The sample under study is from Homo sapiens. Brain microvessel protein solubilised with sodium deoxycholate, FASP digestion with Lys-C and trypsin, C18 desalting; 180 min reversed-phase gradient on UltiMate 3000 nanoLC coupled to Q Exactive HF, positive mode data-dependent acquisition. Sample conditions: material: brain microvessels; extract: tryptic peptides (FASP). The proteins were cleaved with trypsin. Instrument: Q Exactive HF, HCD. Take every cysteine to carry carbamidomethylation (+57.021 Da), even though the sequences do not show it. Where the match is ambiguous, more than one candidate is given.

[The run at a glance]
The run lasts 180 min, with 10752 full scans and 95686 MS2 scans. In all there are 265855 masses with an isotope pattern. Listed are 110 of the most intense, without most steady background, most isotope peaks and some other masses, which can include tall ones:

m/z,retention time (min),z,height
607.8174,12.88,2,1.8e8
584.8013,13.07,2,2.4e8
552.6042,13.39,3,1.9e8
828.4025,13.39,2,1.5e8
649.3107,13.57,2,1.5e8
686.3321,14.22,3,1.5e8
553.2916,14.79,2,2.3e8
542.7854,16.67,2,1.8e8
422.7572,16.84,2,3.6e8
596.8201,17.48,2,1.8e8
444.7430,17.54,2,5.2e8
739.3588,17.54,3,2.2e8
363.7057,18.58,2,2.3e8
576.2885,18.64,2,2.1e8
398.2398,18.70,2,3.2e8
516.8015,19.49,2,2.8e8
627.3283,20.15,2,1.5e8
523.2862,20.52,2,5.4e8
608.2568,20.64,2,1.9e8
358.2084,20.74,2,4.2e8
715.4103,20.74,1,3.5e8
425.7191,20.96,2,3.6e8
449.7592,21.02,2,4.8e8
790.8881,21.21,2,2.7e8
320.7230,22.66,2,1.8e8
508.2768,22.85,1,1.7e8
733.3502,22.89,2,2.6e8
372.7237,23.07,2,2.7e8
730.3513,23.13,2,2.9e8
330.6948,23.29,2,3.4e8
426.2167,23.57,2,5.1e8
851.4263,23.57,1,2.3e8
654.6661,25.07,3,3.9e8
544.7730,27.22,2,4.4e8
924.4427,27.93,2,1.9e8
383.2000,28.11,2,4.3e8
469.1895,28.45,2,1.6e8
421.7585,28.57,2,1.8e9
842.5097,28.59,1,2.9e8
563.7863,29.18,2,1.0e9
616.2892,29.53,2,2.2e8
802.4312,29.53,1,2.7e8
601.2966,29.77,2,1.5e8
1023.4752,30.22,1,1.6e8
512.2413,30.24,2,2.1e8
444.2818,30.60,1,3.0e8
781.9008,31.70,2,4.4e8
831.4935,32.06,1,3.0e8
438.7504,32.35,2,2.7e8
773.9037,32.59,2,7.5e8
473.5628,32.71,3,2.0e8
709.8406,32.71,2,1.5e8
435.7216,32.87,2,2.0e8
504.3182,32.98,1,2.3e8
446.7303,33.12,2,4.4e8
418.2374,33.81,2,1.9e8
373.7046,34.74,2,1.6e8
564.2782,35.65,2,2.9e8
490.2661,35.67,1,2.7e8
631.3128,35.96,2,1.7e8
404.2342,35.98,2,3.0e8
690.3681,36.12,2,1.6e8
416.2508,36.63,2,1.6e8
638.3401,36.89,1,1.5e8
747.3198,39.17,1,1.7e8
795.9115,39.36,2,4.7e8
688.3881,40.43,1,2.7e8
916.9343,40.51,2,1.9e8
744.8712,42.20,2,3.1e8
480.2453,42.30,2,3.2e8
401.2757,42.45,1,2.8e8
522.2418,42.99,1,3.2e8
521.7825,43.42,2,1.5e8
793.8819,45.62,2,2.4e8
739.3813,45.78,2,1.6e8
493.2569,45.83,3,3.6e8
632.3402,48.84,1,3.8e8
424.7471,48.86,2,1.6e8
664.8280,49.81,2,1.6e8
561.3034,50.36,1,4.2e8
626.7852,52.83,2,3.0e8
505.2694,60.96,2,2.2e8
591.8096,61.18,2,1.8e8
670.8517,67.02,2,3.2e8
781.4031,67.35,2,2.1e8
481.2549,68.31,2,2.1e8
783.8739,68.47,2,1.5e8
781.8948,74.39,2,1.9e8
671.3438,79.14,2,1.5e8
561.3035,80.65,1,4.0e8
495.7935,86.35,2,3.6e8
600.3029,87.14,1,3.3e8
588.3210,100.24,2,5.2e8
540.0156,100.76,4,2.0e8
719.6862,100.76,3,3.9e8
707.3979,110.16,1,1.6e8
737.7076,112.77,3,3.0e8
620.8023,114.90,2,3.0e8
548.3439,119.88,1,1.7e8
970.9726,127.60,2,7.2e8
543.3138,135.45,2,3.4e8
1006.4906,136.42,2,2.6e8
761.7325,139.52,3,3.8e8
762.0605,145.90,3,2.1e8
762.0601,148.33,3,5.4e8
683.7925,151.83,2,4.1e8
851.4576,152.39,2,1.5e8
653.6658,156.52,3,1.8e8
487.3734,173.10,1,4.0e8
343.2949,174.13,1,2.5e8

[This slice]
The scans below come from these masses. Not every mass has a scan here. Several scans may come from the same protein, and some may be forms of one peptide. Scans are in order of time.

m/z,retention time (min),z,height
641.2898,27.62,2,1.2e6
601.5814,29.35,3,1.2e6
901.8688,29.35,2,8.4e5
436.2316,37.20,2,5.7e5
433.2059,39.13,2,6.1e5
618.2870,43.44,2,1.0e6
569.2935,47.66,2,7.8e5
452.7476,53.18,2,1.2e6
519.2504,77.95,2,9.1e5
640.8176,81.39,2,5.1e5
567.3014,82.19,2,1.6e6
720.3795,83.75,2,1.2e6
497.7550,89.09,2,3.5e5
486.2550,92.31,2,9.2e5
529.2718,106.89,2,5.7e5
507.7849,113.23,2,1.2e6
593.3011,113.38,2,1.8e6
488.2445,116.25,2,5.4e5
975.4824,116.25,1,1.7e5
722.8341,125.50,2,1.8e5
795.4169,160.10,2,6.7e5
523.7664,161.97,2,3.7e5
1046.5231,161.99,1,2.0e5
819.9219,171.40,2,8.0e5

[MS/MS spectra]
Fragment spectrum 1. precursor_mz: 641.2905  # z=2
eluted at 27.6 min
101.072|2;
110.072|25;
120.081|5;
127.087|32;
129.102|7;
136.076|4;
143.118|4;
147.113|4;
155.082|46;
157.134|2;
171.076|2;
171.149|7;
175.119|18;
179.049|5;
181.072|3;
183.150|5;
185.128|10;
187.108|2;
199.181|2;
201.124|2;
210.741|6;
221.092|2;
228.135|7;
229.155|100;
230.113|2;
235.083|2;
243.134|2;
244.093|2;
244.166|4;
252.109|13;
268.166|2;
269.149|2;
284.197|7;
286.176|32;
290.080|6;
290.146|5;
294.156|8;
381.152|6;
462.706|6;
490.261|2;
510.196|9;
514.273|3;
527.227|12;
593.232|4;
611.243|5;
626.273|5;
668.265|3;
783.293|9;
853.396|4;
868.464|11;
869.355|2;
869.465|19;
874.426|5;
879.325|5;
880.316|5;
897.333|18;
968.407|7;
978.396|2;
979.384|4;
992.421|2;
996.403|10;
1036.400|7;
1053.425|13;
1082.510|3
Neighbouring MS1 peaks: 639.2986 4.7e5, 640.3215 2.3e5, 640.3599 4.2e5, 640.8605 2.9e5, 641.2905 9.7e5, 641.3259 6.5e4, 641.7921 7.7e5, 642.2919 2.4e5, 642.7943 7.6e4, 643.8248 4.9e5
Assigned peaks: y(2) (229.155), y(3) (286.176), b(2) (252.109), b(3) (381.152), b(4) (510.196), b(5) (611.243), b(6) (668.265), b(7) (783.293), b(8) (897.333), b(9) (996.403), b(10) (1053.425), y(3)-H2O (268.166), b(2)-NH3 (235.083), b(5)-H2O (593.232), b(8)-H2O (879.325), b(8)-NH3 (880.316), b(9)-H2O (978.396), b(9)-NH3 (979.384), b(10)-NH3 (1036.400), a(9) (968.407), GP-CO internal (127.087), GP internal (155.082), NE internal (244.093), imm. H (110.072)
ID: HNEETGDNVGPL, confident
Protein: CDGSH iron-sulfur domain-containing protein 1 (CISD1, Q9NZ45)

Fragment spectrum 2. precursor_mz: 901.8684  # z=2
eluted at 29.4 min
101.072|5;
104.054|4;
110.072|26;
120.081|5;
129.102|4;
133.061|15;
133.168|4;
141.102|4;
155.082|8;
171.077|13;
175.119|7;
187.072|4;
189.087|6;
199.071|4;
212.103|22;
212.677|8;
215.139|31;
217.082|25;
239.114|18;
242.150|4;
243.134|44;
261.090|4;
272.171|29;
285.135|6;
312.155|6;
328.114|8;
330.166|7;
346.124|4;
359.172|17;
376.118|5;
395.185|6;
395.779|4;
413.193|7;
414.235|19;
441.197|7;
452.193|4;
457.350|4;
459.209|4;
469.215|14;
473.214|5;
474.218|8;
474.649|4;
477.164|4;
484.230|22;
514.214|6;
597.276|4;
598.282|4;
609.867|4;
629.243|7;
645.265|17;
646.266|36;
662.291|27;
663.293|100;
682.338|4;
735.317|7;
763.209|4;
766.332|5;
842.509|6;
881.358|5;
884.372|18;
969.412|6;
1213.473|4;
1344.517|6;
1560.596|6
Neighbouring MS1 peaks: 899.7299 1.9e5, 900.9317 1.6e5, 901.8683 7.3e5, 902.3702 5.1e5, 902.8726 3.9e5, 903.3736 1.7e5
Assigned peaks: y(1) (133.061), y(4) (469.215), y(6) (735.317), y(8) (969.412), y(10) (1213.473), y(11) (1344.517), y(13) (1560.596), b(2) (243.134), b(3) (330.166), b(4) (459.209), y(2)-NH3 (187.072), y(4)-NH3 (452.193), y(7)-NH3 (881.358), b(3)-H2O (312.155), b(4)-H2O (441.197), a(2) (215.139), ESE-H2O internal (328.114), ESE internal (346.124), MED internal (376.118), ESEM internal (477.164), imm. Q (101.072), imm. M (104.054), imm. H (110.072)
ID: LESEMEDAYHEHQAN, confident
Protein: Splicing factor, proline- and glutamine-rich (SFPQ, P23246)

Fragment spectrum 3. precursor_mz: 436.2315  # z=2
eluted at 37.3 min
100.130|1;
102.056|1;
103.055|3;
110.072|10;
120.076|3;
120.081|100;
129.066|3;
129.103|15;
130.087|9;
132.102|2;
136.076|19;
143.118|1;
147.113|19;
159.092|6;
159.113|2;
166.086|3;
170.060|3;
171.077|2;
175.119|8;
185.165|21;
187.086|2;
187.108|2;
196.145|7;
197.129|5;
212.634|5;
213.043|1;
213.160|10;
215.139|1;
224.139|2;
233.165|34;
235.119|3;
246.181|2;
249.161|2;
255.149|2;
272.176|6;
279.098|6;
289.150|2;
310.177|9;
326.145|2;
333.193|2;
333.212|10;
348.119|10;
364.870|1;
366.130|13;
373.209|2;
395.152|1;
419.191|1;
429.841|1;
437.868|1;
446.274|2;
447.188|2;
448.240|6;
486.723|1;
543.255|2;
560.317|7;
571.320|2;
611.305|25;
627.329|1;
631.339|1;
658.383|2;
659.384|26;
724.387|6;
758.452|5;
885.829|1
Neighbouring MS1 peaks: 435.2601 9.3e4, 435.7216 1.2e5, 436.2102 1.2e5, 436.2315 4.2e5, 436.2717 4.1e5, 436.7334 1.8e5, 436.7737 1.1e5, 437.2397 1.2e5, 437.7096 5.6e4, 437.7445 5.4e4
Assigned peaks: y(1) (147.113), y(2) (246.181), y(3) (333.212), y(4) (448.240), y(5) (611.305), y(6) (724.387), y(1)-H2O (129.103), y(1)-NH3 (130.087), a(2) (233.165), SV-CO internal (159.113), SV internal (187.108), YD internal (279.098), YDS-H2O internal (348.119), YDS internal (366.130), imm. F (120.081), imm. Y (136.076)
ID: FIYDSVK, confident
Protein: Solute carrier family 25 member 3 (SLC25A3, Q00325)

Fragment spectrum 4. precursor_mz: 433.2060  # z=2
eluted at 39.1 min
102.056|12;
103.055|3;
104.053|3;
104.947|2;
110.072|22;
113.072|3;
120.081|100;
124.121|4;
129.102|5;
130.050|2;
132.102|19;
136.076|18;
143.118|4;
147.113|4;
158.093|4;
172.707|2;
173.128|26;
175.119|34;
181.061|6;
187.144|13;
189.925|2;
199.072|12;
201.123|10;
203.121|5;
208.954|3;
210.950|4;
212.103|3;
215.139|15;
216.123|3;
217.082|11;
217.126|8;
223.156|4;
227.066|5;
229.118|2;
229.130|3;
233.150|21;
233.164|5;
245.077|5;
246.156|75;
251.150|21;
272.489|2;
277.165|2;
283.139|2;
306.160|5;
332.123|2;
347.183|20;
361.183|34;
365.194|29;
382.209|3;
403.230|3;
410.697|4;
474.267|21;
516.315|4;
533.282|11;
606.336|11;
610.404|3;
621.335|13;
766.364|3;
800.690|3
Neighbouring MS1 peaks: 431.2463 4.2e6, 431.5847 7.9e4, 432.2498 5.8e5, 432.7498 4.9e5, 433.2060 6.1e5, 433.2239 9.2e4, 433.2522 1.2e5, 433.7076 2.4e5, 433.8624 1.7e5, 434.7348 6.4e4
Assigned peaks: y(1) (175.119), y(2) (246.156), y(3) (361.183), y(4) (474.267), y(5) (621.335), b(2) (245.077), y(1)-NH3 (158.093), y(2)-NH3 (229.130), b(2)-H2O (227.066), a(1) (102.056), a(2) (217.082), LD-CO internal (201.123), LD internal (229.118), imm. F (120.081)
ID: EDFLDAR, confident
Protein: Leucyl-cystinyl aminopeptidase (LNPEP, Q9UIQ6)

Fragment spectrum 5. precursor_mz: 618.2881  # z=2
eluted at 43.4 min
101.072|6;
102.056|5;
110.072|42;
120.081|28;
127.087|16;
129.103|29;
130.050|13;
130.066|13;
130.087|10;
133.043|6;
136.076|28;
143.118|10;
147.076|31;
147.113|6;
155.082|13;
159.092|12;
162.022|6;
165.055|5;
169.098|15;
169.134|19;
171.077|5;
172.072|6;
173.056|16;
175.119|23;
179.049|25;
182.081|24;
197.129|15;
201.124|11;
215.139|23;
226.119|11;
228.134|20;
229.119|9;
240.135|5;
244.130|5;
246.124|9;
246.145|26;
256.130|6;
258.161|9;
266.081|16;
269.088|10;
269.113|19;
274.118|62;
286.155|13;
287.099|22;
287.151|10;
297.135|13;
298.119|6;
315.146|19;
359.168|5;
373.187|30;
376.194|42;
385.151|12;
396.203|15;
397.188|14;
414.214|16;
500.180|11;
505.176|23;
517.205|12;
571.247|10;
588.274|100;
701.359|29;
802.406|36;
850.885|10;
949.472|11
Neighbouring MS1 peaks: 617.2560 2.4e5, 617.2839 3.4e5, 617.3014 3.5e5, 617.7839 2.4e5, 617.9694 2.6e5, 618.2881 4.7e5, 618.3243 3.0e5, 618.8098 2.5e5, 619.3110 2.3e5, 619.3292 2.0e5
Assigned peaks: y(1) (175.119), y(3) (376.194), y(5) (588.274), y(6) (701.359), y(7) (802.406), y(8) (949.472), b(2) (173.056), b(3) (287.099), y(3)-NH3 (359.168), y(5)-NH3 (571.247), b(3)-H2O (269.088), b(5)-H2O (517.205), imm. F (120.081)
ID: DGNFTIPDNSR, confident
Protein: AP2-associated protein kinase 1 (AAK1, Q2M2I8) (or a close relative)

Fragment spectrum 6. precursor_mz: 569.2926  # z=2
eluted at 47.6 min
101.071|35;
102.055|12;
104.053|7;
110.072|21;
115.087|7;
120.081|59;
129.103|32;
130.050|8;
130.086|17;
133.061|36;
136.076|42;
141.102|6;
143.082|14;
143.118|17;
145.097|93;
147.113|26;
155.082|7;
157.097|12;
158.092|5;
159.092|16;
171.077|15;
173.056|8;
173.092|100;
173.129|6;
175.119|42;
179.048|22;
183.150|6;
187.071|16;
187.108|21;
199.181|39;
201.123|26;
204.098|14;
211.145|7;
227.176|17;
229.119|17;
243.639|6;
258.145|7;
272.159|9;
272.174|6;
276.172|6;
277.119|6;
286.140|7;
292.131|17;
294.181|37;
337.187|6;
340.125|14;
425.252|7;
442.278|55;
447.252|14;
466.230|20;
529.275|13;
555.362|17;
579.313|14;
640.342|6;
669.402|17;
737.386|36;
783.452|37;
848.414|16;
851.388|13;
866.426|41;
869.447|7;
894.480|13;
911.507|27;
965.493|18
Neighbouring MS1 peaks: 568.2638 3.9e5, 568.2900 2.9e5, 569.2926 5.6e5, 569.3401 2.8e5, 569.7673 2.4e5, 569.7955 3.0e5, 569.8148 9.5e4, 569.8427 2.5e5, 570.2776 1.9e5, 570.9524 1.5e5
Assigned peaks: y(1) (147.113), y(2) (294.181), y(4) (466.230), y(5) (579.313), y(7) (737.386), y(8) (866.426), y(9) (965.493), b(2) (173.092), b(3) (272.159), y(1)-H2O (129.103), y(1)-NH3 (130.086), y(2)-H2O (276.172), y(8)-H2O (848.414), b(2)-H2O (155.082), a(2) (145.097), VEG internal (286.140), imm. E (102.055), imm. F (120.081)
ID: TAVEGTIGDFK, confident
Protein: BOS complex subunit NOMO1 (NOMO1, Q15155) (or a close relative)

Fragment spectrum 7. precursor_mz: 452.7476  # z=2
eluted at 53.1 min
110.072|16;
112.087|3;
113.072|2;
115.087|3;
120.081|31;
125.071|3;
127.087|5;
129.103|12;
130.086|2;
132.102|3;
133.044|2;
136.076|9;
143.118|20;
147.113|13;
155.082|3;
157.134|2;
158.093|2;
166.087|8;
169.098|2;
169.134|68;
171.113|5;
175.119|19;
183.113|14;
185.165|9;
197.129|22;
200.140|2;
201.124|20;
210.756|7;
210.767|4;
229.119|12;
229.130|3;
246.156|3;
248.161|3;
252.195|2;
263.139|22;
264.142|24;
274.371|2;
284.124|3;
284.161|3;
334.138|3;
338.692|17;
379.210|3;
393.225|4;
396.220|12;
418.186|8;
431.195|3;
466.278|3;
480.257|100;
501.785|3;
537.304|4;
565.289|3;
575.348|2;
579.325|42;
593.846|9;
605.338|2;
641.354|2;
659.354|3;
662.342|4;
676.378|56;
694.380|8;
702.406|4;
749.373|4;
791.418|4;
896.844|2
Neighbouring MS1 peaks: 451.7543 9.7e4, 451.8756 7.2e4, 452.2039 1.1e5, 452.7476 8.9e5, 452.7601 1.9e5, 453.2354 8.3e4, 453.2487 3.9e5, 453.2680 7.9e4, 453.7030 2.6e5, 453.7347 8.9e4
Assigned peaks: y(1) (175.119), y(2) (246.156), y(3) (393.225), y(4) (480.257), y(5) (579.325), y(6) (676.378), y(6)^2 (338.692), b(2) (229.119), y(1)-NH3 (158.093), y(2)-NH3 (229.130), y(6)-NH3 (659.354), a(2) (201.124), PV-CO internal (169.134), PV internal (197.129), PVS internal (284.161), imm. R-NH3 (112.087), imm. F (120.081)
ID: LDPVSFAR, confident
Protein: Synaptogyrin-3 (SYNGR3, O43761)

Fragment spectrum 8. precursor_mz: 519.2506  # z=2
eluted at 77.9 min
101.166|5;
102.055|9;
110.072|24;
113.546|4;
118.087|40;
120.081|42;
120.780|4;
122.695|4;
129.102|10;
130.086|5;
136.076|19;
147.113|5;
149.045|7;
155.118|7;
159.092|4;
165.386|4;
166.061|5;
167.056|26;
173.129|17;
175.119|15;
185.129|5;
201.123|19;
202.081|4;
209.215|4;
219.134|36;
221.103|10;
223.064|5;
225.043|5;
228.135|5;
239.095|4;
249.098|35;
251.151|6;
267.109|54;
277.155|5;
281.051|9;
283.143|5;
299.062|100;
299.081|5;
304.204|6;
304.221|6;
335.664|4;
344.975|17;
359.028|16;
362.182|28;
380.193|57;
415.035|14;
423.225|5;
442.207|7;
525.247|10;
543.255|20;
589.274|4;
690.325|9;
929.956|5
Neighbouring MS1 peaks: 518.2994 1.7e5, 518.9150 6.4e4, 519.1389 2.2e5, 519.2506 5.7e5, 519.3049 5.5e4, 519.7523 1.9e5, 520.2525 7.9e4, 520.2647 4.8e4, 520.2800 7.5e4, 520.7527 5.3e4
Assigned peaks: y(1) (118.087), y(2) (219.134), b(2) (267.109), b(3) (380.193), b(4) (543.255), b(5) (690.325), y(2)-H2O (201.123), b(2)-H2O (249.098), b(3)-H2O (362.182), b(4)-H2O (525.247), a(1) (102.055), HL internal (251.151), LY internal (277.155), imm. H (110.072), imm. F (120.081), imm. Y (136.076)
ID: EHLYFETV, confident
Protein: BOS complex subunit NOMO1 (NOMO1, Q15155) (or a close relative)

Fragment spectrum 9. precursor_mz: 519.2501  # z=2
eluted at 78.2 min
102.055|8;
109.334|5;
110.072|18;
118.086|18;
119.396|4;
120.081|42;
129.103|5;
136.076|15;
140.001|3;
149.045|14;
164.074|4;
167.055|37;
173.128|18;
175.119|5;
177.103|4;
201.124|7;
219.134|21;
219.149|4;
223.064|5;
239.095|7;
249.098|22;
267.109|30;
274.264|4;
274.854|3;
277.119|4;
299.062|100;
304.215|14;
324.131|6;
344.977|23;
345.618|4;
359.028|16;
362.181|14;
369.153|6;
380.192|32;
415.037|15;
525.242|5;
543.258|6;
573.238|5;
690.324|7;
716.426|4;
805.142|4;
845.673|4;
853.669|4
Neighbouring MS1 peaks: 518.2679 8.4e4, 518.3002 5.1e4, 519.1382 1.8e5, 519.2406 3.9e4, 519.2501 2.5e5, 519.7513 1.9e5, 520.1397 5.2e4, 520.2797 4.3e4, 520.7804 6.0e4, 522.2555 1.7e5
Same precursor as scan 8 and at about the same time. The peaks in common include scan 8's b(2), b(3), b(4), b(5), y(1) and y(2).
Assigned peaks: y(1) (118.086), y(2) (219.134), b(2) (267.109), b(3) (380.192), b(4) (543.258), b(5) (690.324), y(2)-H2O (201.124), b(2)-H2O (249.098), b(3)-H2O (362.181), b(4)-H2O (525.242), a(1) (102.055), FE internal (277.119), imm. H (110.072), imm. F (120.081), imm. Y (136.076)
ID: EHLYFETV, confident
Protein: BOS complex subunit NOMO1 (NOMO1, Q15155) (or a close relative)

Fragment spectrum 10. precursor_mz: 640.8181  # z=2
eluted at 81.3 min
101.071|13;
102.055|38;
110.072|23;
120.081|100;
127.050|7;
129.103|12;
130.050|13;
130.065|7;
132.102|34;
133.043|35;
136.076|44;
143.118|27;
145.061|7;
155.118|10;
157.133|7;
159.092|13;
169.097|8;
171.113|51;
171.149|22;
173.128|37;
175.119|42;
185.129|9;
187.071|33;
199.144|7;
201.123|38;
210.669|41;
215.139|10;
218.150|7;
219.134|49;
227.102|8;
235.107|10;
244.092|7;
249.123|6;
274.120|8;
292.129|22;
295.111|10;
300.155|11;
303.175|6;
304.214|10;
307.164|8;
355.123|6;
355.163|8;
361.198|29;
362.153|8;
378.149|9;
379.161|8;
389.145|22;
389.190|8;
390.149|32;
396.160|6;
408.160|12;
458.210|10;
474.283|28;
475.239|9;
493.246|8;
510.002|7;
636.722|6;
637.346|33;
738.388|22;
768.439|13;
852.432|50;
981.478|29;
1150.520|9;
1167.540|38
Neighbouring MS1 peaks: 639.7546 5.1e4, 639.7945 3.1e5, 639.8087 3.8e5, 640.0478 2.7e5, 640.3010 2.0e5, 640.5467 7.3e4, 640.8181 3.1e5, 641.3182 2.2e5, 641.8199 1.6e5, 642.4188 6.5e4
Assigned peaks: y(1) (175.119), y(2) (361.198), y(3) (474.283), y(4) (637.346), y(5) (738.388), y(6) (852.432), y(7) (981.478), y(9) (1167.540), b(2) (171.113), b(3) (300.155), y(9)-NH3 (1150.520), a(2) (143.118), NTY internal (379.161), imm. E (102.055), imm. Y (136.076), imm. W (159.092)
ID: LGEENTYLWR, confident
Protein: Solute carrier family 25 member 3 (SLC25A3, Q00325)

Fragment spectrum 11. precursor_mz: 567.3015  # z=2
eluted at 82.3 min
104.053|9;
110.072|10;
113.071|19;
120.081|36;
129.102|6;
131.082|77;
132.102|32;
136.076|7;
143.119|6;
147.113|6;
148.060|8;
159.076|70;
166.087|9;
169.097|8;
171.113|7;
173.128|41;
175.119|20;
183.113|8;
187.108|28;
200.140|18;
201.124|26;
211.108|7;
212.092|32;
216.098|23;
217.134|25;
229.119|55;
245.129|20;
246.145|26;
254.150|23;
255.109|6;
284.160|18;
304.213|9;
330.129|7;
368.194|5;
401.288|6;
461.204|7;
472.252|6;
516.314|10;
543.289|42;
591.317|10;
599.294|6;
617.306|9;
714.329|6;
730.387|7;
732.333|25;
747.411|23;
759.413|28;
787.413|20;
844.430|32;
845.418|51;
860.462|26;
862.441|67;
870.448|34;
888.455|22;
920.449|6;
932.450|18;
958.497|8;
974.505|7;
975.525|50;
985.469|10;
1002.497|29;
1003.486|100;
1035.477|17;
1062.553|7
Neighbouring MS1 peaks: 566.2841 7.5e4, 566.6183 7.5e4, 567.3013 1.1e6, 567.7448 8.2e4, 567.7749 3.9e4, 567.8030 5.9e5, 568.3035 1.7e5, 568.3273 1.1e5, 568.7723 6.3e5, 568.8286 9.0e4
Assigned peaks: y(1) (132.102), y(2) (246.145), y(5) (591.317), y(6) (747.411), y(7) (862.441), y(8) (975.525), y(9) (1062.553), b(2) (159.076), b(5) (543.289), b(7) (787.413), b(8) (888.455), b(9) (1002.497), y(2)-NH3 (229.119), y(6)-NH3 (730.387), y(7)-H2O (844.430), y(7)-NH3 (845.418), y(8)-NH3 (958.497), b(3)-H2O (254.150), b(8)-H2O (870.448), b(9)-NH3 (985.469), a(2) (131.082), a(7) (759.413), a(8) (860.462), a(9) (974.505), SL-CO internal (173.128), SL-H2O internal (183.113), SL internal (201.124), TN internal (216.098), PF-CO internal (217.134), PF internal (245.129), SLDR internal (472.252), imm. F (120.081)
ID: ASLDRPFTNL, confident
Protein: Dolichyl-diphosphooligosaccharide--protein glycosyltransferase subunit 2 (RPN2, P04844)

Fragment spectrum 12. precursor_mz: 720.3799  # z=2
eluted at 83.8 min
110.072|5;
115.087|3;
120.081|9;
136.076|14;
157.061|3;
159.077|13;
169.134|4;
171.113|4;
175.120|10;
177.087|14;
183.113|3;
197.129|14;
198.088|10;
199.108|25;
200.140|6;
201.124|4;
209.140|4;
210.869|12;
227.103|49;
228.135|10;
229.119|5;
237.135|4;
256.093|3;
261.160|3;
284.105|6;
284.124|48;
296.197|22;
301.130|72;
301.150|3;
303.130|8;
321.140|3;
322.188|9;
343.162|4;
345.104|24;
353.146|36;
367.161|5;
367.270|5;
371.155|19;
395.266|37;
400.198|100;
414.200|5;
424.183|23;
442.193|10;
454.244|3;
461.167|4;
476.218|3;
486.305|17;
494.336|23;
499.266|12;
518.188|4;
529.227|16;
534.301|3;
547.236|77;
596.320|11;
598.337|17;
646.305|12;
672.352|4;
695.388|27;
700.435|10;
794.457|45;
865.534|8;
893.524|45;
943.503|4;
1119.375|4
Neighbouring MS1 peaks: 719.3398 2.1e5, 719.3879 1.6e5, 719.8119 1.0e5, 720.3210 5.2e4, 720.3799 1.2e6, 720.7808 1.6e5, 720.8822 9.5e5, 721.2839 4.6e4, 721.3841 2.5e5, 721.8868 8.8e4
Assigned peaks: y(2) (177.087), y(4) (321.140), y(6) (547.236), y(7) (646.305), y(10) (943.503), b(2) (301.130), b(3) (400.198), b(5) (596.320), b(6) (695.388), b(7) (794.457), b(8) (893.524), y(2)-H2O (159.077), y(4)-H2O (303.130), y(6)-H2O (529.227), a(8) (865.534), VP-CO internal (169.134), VP internal (197.129), PE-CO internal (199.108), HV-CO internal (209.140), PE internal (227.103), HV internal (237.135), PEG internal (284.124), VPV internal (296.197), PEGS internal (371.155), VPVV internal (395.266), PEGSA internal (442.193), PVVVV internal (494.336), imm. H (110.072), imm. Y (136.076)
ID: YHVPVVVVPEGSAS, confident
Protein: Dolichyl-diphosphooligosaccharide--protein glycosyltransferase subunit 2 (RPN2, P04844)

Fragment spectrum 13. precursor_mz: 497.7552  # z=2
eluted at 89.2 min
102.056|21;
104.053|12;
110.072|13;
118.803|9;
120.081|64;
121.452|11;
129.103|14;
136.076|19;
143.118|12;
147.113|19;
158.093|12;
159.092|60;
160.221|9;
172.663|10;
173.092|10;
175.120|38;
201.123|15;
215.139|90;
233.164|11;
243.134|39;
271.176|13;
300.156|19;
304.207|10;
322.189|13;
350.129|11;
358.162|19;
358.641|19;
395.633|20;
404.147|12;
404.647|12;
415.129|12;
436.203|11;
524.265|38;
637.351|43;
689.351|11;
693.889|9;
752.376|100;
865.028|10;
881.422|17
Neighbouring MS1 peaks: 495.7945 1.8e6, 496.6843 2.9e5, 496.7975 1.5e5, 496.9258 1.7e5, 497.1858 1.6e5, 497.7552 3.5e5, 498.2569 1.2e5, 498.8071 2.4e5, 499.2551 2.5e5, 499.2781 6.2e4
Assigned peaks: y(1) (175.120), y(2) (322.189), y(4) (524.265), y(5) (637.351), y(6) (752.376), y(7) (881.422), b(2) (243.134), b(3) (358.162), y(1)-NH3 (158.093), y(3)-NH3 (436.203), a(2) (215.139), DLA internal (300.156), imm. E (102.056), imm. M (104.053), imm. F (120.081)
ID: LEDLAMFR, probable
Protein: Transketolase (TKT, P29401) (or a close relative)

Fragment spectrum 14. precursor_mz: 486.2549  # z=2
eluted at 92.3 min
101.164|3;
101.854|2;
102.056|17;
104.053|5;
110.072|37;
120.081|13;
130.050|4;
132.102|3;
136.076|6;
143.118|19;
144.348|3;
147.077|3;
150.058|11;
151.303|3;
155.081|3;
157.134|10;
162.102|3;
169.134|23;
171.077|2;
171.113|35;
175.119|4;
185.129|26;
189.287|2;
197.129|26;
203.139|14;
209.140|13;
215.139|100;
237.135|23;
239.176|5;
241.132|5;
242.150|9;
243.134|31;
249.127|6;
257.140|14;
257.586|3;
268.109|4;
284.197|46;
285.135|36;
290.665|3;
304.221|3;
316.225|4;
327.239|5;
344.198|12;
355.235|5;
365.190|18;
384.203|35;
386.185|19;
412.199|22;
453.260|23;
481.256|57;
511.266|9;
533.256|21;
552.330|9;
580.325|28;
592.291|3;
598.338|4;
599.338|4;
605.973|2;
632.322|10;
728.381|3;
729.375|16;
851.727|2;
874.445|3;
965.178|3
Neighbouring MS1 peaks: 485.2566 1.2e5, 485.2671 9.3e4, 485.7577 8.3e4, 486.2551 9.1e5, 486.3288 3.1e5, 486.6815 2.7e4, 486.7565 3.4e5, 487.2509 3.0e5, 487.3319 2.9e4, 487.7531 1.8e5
Assigned peaks: y(1) (150.058), y(2) (249.127), y(3) (386.185), y(4) (533.256), y(5) (632.322), y(6) (729.375), y(6)^2 (365.190), b(2) (243.134), a(2) (215.139), PVF internal (344.198), VFH internal (384.203), PVFH internal (481.256), PVFHV internal (580.325), imm. E (102.056), imm. M (104.053), imm. H (110.072), imm. F (120.081)
ID: IEPVFHVM, confident
Protein: BOS complex subunit NOMO1 (NOMO1, Q15155) (or a close relative)

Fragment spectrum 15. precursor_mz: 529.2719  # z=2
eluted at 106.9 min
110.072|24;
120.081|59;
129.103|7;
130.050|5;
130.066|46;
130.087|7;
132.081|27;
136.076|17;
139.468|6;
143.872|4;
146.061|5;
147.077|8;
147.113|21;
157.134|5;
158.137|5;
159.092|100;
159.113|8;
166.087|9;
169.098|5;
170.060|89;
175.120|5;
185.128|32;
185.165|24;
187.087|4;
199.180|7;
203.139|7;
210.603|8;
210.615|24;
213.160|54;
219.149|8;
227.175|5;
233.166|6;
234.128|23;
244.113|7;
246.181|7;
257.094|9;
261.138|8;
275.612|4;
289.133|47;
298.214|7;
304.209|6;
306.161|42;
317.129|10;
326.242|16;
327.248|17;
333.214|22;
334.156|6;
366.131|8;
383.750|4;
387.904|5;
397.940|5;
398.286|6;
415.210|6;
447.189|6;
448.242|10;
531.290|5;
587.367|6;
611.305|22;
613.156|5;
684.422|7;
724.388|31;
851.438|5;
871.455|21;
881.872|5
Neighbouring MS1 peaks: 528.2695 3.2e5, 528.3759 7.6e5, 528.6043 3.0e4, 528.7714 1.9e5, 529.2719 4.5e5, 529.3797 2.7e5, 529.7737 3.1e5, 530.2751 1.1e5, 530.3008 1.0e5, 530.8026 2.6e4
Against scan 3, this peptide measures about 186.08 Da heavier. Recurring here: scan 3's y(1), y(2), y(3), y(4), y(5) and y(6).
Assigned peaks: y(1) (147.113), y(2) (246.181), y(3) (333.214), y(4) (448.242), y(5) (611.305), y(6) (724.388), y(7) (871.455), b(2) (334.156), y(1)-H2O (129.103), y(1)-NH3 (130.087), YDS internal (366.131), imm. F (120.081), imm. Y (136.076), imm. W (159.092)
ID: WFIYDSVK, confident
Protein: Solute carrier family 25 member 3 (SLC25A3, Q00325)

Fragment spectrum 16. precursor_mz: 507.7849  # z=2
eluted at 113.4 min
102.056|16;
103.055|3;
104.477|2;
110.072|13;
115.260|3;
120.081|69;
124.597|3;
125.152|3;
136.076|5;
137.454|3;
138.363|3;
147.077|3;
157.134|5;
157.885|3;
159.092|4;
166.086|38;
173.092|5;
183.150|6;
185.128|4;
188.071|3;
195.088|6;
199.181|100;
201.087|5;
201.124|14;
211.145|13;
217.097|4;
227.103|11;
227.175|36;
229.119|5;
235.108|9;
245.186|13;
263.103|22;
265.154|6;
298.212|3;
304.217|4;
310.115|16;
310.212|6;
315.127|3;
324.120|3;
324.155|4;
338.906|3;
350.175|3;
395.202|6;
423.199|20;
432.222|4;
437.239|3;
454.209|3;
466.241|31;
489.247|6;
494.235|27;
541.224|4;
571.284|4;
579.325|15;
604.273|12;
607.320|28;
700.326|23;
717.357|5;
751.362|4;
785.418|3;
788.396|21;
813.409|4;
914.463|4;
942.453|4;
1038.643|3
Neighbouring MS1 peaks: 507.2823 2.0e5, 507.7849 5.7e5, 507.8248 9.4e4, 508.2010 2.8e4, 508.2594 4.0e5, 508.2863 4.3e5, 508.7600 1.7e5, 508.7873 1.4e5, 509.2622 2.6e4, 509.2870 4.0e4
Assigned peaks: y(3) (432.222), y(4) (489.247), y(5) (604.273), y(6) (717.357), y(7) (788.396), b(2) (227.175), b(3) (298.212), y(6)-H2O^2 (350.175), a(2) (199.181), DGH internal (310.115), LDGH internal (423.199), imm. H (110.072), imm. Y (136.076)
ID: LLALDGHLY, confident
Protein: Kelch repeat and BTB domain-containing protein 11 (KBTBD11, O94819)

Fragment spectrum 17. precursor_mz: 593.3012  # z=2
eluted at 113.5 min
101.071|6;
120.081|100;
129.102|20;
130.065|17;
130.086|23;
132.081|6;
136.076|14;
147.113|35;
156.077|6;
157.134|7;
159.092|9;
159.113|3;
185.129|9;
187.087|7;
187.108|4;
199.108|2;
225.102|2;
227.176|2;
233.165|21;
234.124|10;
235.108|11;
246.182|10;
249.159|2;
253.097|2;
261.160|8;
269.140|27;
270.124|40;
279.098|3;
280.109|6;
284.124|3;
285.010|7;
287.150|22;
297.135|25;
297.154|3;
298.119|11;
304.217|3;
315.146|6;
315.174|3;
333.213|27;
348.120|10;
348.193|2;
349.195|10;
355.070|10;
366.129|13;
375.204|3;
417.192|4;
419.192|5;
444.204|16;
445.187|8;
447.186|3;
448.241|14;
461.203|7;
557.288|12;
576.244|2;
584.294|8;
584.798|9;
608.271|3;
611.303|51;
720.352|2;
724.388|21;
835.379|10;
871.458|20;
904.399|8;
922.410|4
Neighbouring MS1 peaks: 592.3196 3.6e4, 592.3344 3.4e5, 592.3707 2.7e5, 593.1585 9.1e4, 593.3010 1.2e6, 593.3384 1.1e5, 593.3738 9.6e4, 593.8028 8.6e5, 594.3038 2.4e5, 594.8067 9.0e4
Against scan 15, the neutral mass is about 128.06 Da heavier. The peaks in common include scan 15's y(1), y(2), y(3), y(4), y(5), y(6) and y(7).
Assigned peaks: y(1) (147.113), y(2) (246.182), y(3) (333.213), y(4) (448.241), y(5) (611.303), y(6) (724.388), y(7) (871.458), b(2) (315.146), y(1)-H2O (129.102), y(1)-NH3 (130.086), y(5)-H2O^2 (297.154), b(2)-H2O (297.135), b(2)-NH3 (298.119), b(3)-H2O (444.204), b(3)-NH3 (445.187), b(4)-H2O (557.288), b(5)-H2O (720.352), b(6)-H2O (835.379), b(7)-H2O (922.410), a(1) (101.071), a(2) (287.150), precursor-H2O^2 (584.294), SV-CO internal (159.113), SV internal (187.108), FI-CO internal (233.165), FI internal (261.160), YD internal (279.098), YDS-H2O internal (348.120), YDS internal (366.129), imm. F (120.081), imm. Y (136.076), imm. W (159.092), precursor-H2O^2+i (584.798)
ID: QWFIYDSVK, confident
Protein: Solute carrier family 25 member 3 (SLC25A3, Q00325)

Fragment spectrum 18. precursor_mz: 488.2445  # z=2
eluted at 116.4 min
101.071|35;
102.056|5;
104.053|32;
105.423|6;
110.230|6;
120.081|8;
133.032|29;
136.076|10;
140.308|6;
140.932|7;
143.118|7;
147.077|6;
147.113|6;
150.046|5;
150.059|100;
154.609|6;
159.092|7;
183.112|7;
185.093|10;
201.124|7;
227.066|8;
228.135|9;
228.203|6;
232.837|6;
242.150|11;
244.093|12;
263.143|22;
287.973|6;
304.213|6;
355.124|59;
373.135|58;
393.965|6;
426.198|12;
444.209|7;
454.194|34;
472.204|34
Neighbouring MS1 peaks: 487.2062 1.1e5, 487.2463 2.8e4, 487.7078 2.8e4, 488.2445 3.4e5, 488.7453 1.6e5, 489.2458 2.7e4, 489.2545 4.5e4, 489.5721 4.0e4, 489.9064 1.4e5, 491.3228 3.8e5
Assigned peaks: y(1) (150.059), y(2) (263.143), b(3) (373.135), b(4) (472.204), b(2)-H2O (227.066), b(3)-H2O (355.124), b(4)-H2O (454.194), a(1) (102.056), a(4) (444.209), QV internal (228.135), IQ internal (242.150), DQ internal (244.093), imm. Q (101.071), imm. M (104.053)
ID: EDQVIQLM, confident
Protein: Dolichyl-diphosphooligosaccharide--protein glycosyltransferase subunit 2 (RPN2, P04844)

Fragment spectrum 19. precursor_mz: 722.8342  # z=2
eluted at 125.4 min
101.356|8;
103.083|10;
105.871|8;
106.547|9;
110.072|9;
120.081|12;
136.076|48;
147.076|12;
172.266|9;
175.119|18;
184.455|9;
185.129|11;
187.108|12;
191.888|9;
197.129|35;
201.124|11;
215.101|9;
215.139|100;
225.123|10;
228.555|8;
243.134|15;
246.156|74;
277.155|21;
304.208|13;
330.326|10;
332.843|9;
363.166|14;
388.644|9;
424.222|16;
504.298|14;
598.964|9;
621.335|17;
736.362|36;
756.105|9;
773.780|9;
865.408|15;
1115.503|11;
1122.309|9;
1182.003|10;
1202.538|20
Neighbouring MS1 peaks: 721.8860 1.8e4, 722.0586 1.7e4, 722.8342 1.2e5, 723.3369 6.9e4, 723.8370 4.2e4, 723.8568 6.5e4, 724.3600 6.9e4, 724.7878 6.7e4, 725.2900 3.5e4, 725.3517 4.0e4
Against scan 4, the neutral mass is about 579.26 Da heavier. Recurring here: that scan's y(1), y(2) and y(5).
Assigned peaks: y(1) (175.119), y(2) (246.156), y(5) (621.335), y(6) (736.362), y(7) (865.408), y(9) (1115.503), y(10) (1202.538), b(2) (243.134), b(2)-H2O (225.123), a(2) (215.139), LS internal (201.124), imm. F (120.081), imm. Y (136.076)
ID: ELSSYEDFLDAR, confident
Protein: Leucyl-cystinyl aminopeptidase (LNPEP, Q9UIQ6)

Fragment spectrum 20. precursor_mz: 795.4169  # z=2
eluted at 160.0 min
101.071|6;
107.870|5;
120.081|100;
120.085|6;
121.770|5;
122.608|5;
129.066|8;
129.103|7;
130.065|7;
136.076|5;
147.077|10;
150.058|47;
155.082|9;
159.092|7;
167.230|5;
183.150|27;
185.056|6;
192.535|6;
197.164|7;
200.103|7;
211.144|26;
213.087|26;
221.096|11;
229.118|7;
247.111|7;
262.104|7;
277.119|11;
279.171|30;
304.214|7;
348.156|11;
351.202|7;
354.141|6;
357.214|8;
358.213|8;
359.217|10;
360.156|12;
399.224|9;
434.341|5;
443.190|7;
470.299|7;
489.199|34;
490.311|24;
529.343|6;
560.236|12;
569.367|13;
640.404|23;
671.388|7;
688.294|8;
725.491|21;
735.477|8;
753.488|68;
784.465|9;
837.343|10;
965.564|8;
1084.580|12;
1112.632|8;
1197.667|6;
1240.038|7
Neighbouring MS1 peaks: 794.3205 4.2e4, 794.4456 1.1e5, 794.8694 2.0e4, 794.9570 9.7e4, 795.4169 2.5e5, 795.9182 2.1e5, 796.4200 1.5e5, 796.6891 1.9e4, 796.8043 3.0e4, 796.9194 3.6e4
Assigned peaks: y(1) (150.058), y(2) (221.096), y(8) (837.343), b(3) (357.214), b(4) (470.299), b(5) (569.367), b(6) (640.404), b(7) (753.488), b(9) (965.564), b(10) (1112.632), b(7)-H2O (735.477), a(7) (725.491), AGA internal (200.103), FEA internal (348.156), PDF internal (360.156), DLVA internal (399.224), PDFE internal (489.199), PDFEA internal (560.236), imm. F (120.081)
ID: KLDLVAIPDFEAGAM, confident
Protein: Leucyl-cystinyl aminopeptidase (LNPEP, Q9UIQ6)

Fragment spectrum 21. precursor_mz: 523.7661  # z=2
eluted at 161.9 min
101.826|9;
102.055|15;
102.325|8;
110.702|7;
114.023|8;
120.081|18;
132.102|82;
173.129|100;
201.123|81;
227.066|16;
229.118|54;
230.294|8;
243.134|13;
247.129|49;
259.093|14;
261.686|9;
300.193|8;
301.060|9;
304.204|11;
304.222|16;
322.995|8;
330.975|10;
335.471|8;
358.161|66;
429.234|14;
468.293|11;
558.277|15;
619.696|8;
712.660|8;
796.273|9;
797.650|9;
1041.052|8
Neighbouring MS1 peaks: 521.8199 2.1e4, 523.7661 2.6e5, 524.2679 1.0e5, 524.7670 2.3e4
Assigned peaks: y(1) (132.102), y(2) (247.129), b(2) (201.123), b(3) (300.193), b(4) (429.234), b(5) (558.277), y(2)-H2O (229.118), y(3)-H2O (358.161), a(2) (173.129), EI internal (243.134), EE internal (259.093), imm. E (102.055)
ID: SIVEEIEDL, confident
Protein: Dolichyl-diphosphooligosaccharide--protein glycosyltransferase subunit 2 (RPN2, P04844)

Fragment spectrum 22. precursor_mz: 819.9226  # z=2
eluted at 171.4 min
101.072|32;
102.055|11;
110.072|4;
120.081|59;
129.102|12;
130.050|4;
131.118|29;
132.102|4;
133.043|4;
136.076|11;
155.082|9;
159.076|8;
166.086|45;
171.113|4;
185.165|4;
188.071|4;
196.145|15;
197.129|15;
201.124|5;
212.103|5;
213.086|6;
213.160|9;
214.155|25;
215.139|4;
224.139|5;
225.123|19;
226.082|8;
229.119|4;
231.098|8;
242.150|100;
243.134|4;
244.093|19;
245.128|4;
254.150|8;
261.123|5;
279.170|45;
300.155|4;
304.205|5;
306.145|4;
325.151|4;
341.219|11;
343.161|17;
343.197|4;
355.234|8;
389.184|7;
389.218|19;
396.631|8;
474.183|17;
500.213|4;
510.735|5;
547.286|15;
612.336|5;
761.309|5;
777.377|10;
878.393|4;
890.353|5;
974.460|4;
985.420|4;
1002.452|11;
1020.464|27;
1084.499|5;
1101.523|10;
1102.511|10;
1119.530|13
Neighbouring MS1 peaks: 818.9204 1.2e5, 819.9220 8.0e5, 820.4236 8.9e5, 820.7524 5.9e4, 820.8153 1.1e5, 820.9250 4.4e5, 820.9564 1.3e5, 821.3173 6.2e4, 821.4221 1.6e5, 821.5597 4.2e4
Assigned peaks: y(1) (166.086), y(2) (279.170), b(2) (242.150), b(3) (343.197), b(5) (547.286), b(7) (777.377), b(9) (1020.464), b(10) (1119.530), y(3)-H2O (389.218), b(2)-H2O (224.139), b(2)-NH3 (225.123), b(9)-H2O (1002.452), b(10)-H2O (1101.523), b(10)-NH3 (1102.511), a(2) (214.155), TG internal (159.076), VL-CO internal (185.165), EV-CO internal (201.124), TE-H2O internal (213.086), VL internal (213.160), EN-H2O internal (226.082), EV internal (229.119), TE internal (231.098), EN internal (244.093), TGF internal (306.145), NEV-H2O internal (325.151), VLQ internal (341.219), NEV internal (343.161), LQI internal (355.234), TENE internal (474.183), imm. Q (101.072), imm. E (102.055), imm. F (120.081)
ID: LQTGFTENEVLQIF, confident
Protein: AP2-associated protein kinase 1 (AAK1, Q2M2I8)

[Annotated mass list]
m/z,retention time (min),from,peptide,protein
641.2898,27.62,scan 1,HNEETGDNVGPL,CISD1
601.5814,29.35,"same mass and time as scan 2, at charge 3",LESEMEDAYHEHQAN,SFPQ
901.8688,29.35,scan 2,LESEMEDAYHEHQAN,SFPQ
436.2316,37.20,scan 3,FIYDSVK,SLC25A3
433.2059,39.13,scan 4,EDFLDAR,LNPEP
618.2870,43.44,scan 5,DGNFTIPDNSR,AAK1 (or a close relative)
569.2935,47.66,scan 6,TAVEGTIGDFK,NOMO1 (or a close relative)
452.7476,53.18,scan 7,LDPVSFAR,SYNGR3
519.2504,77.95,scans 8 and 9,EHLYFETV,NOMO1 (or a close relative)
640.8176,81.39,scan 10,LGEENTYLWR,SLC25A3
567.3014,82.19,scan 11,ASLDRPFTNL,RPN2
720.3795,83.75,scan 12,YHVPVVVVPEGSAS,RPN2
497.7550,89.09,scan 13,LEDLAMFR,TKT (or a close relative)
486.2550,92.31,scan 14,IEPVFHVM,NOMO1 (or a close relative)
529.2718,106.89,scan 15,WFIYDSVK,SLC25A3
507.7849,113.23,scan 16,LLALDGHLY,KBTBD11
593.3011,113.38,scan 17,QWFIYDSVK,SLC25A3
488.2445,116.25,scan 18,EDQVIQLM,RPN2
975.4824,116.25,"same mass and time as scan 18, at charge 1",EDQVIQLM,RPN2
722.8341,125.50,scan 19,ELSSYEDFLDAR,LNPEP
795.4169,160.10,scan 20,KLDLVAIPDFEAGAM,LNPEP
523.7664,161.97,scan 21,SIVEEIEDL,RPN2
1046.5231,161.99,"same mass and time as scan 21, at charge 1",SIVEEIEDL,RPN2
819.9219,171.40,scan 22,LQTGFTENEVLQIF,AAK1

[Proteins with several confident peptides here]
- Scans 3, 10, 15 and 17: 4 peptides of Solute carrier family 25 member 3 (SLC25A3, Q00325). These scans cover residues 152-161 and 329-337 of its 362 residues.
- Scans 4, 19 and 20: 3 peptides of Leucyl-cystinyl aminopeptidase (LNPEP, Q9UIQ6). These scans cover residues 416-430 and 504-515 of its 1025 residues.
- Scans 5 and 22: 2 peptides of AP2-associated protein kinase 1 (AAK1, Q2M2I8). These scans cover residues 142-155 and 271-281 of its 961 residues. 1 of the peptides could also come from a close relative.
- Scans 6, 8, 9 and 14: 3 peptides of BOS complex subunit NOMO1 (NOMO1, Q15155). These scans cover residues 320-327, 382-389 and 861-871 of its 1222 residues. Each could also come from a close relative.
- Scans 11, 12, 18 and 21: 4 peptides of Dolichyl-diphosphooligosaccharide--protein glycosyltransferase subunit 2 (RPN2, P04844). These scans cover residues 39-48, 179-187, 230-237 and 267-280 of its 631 residues.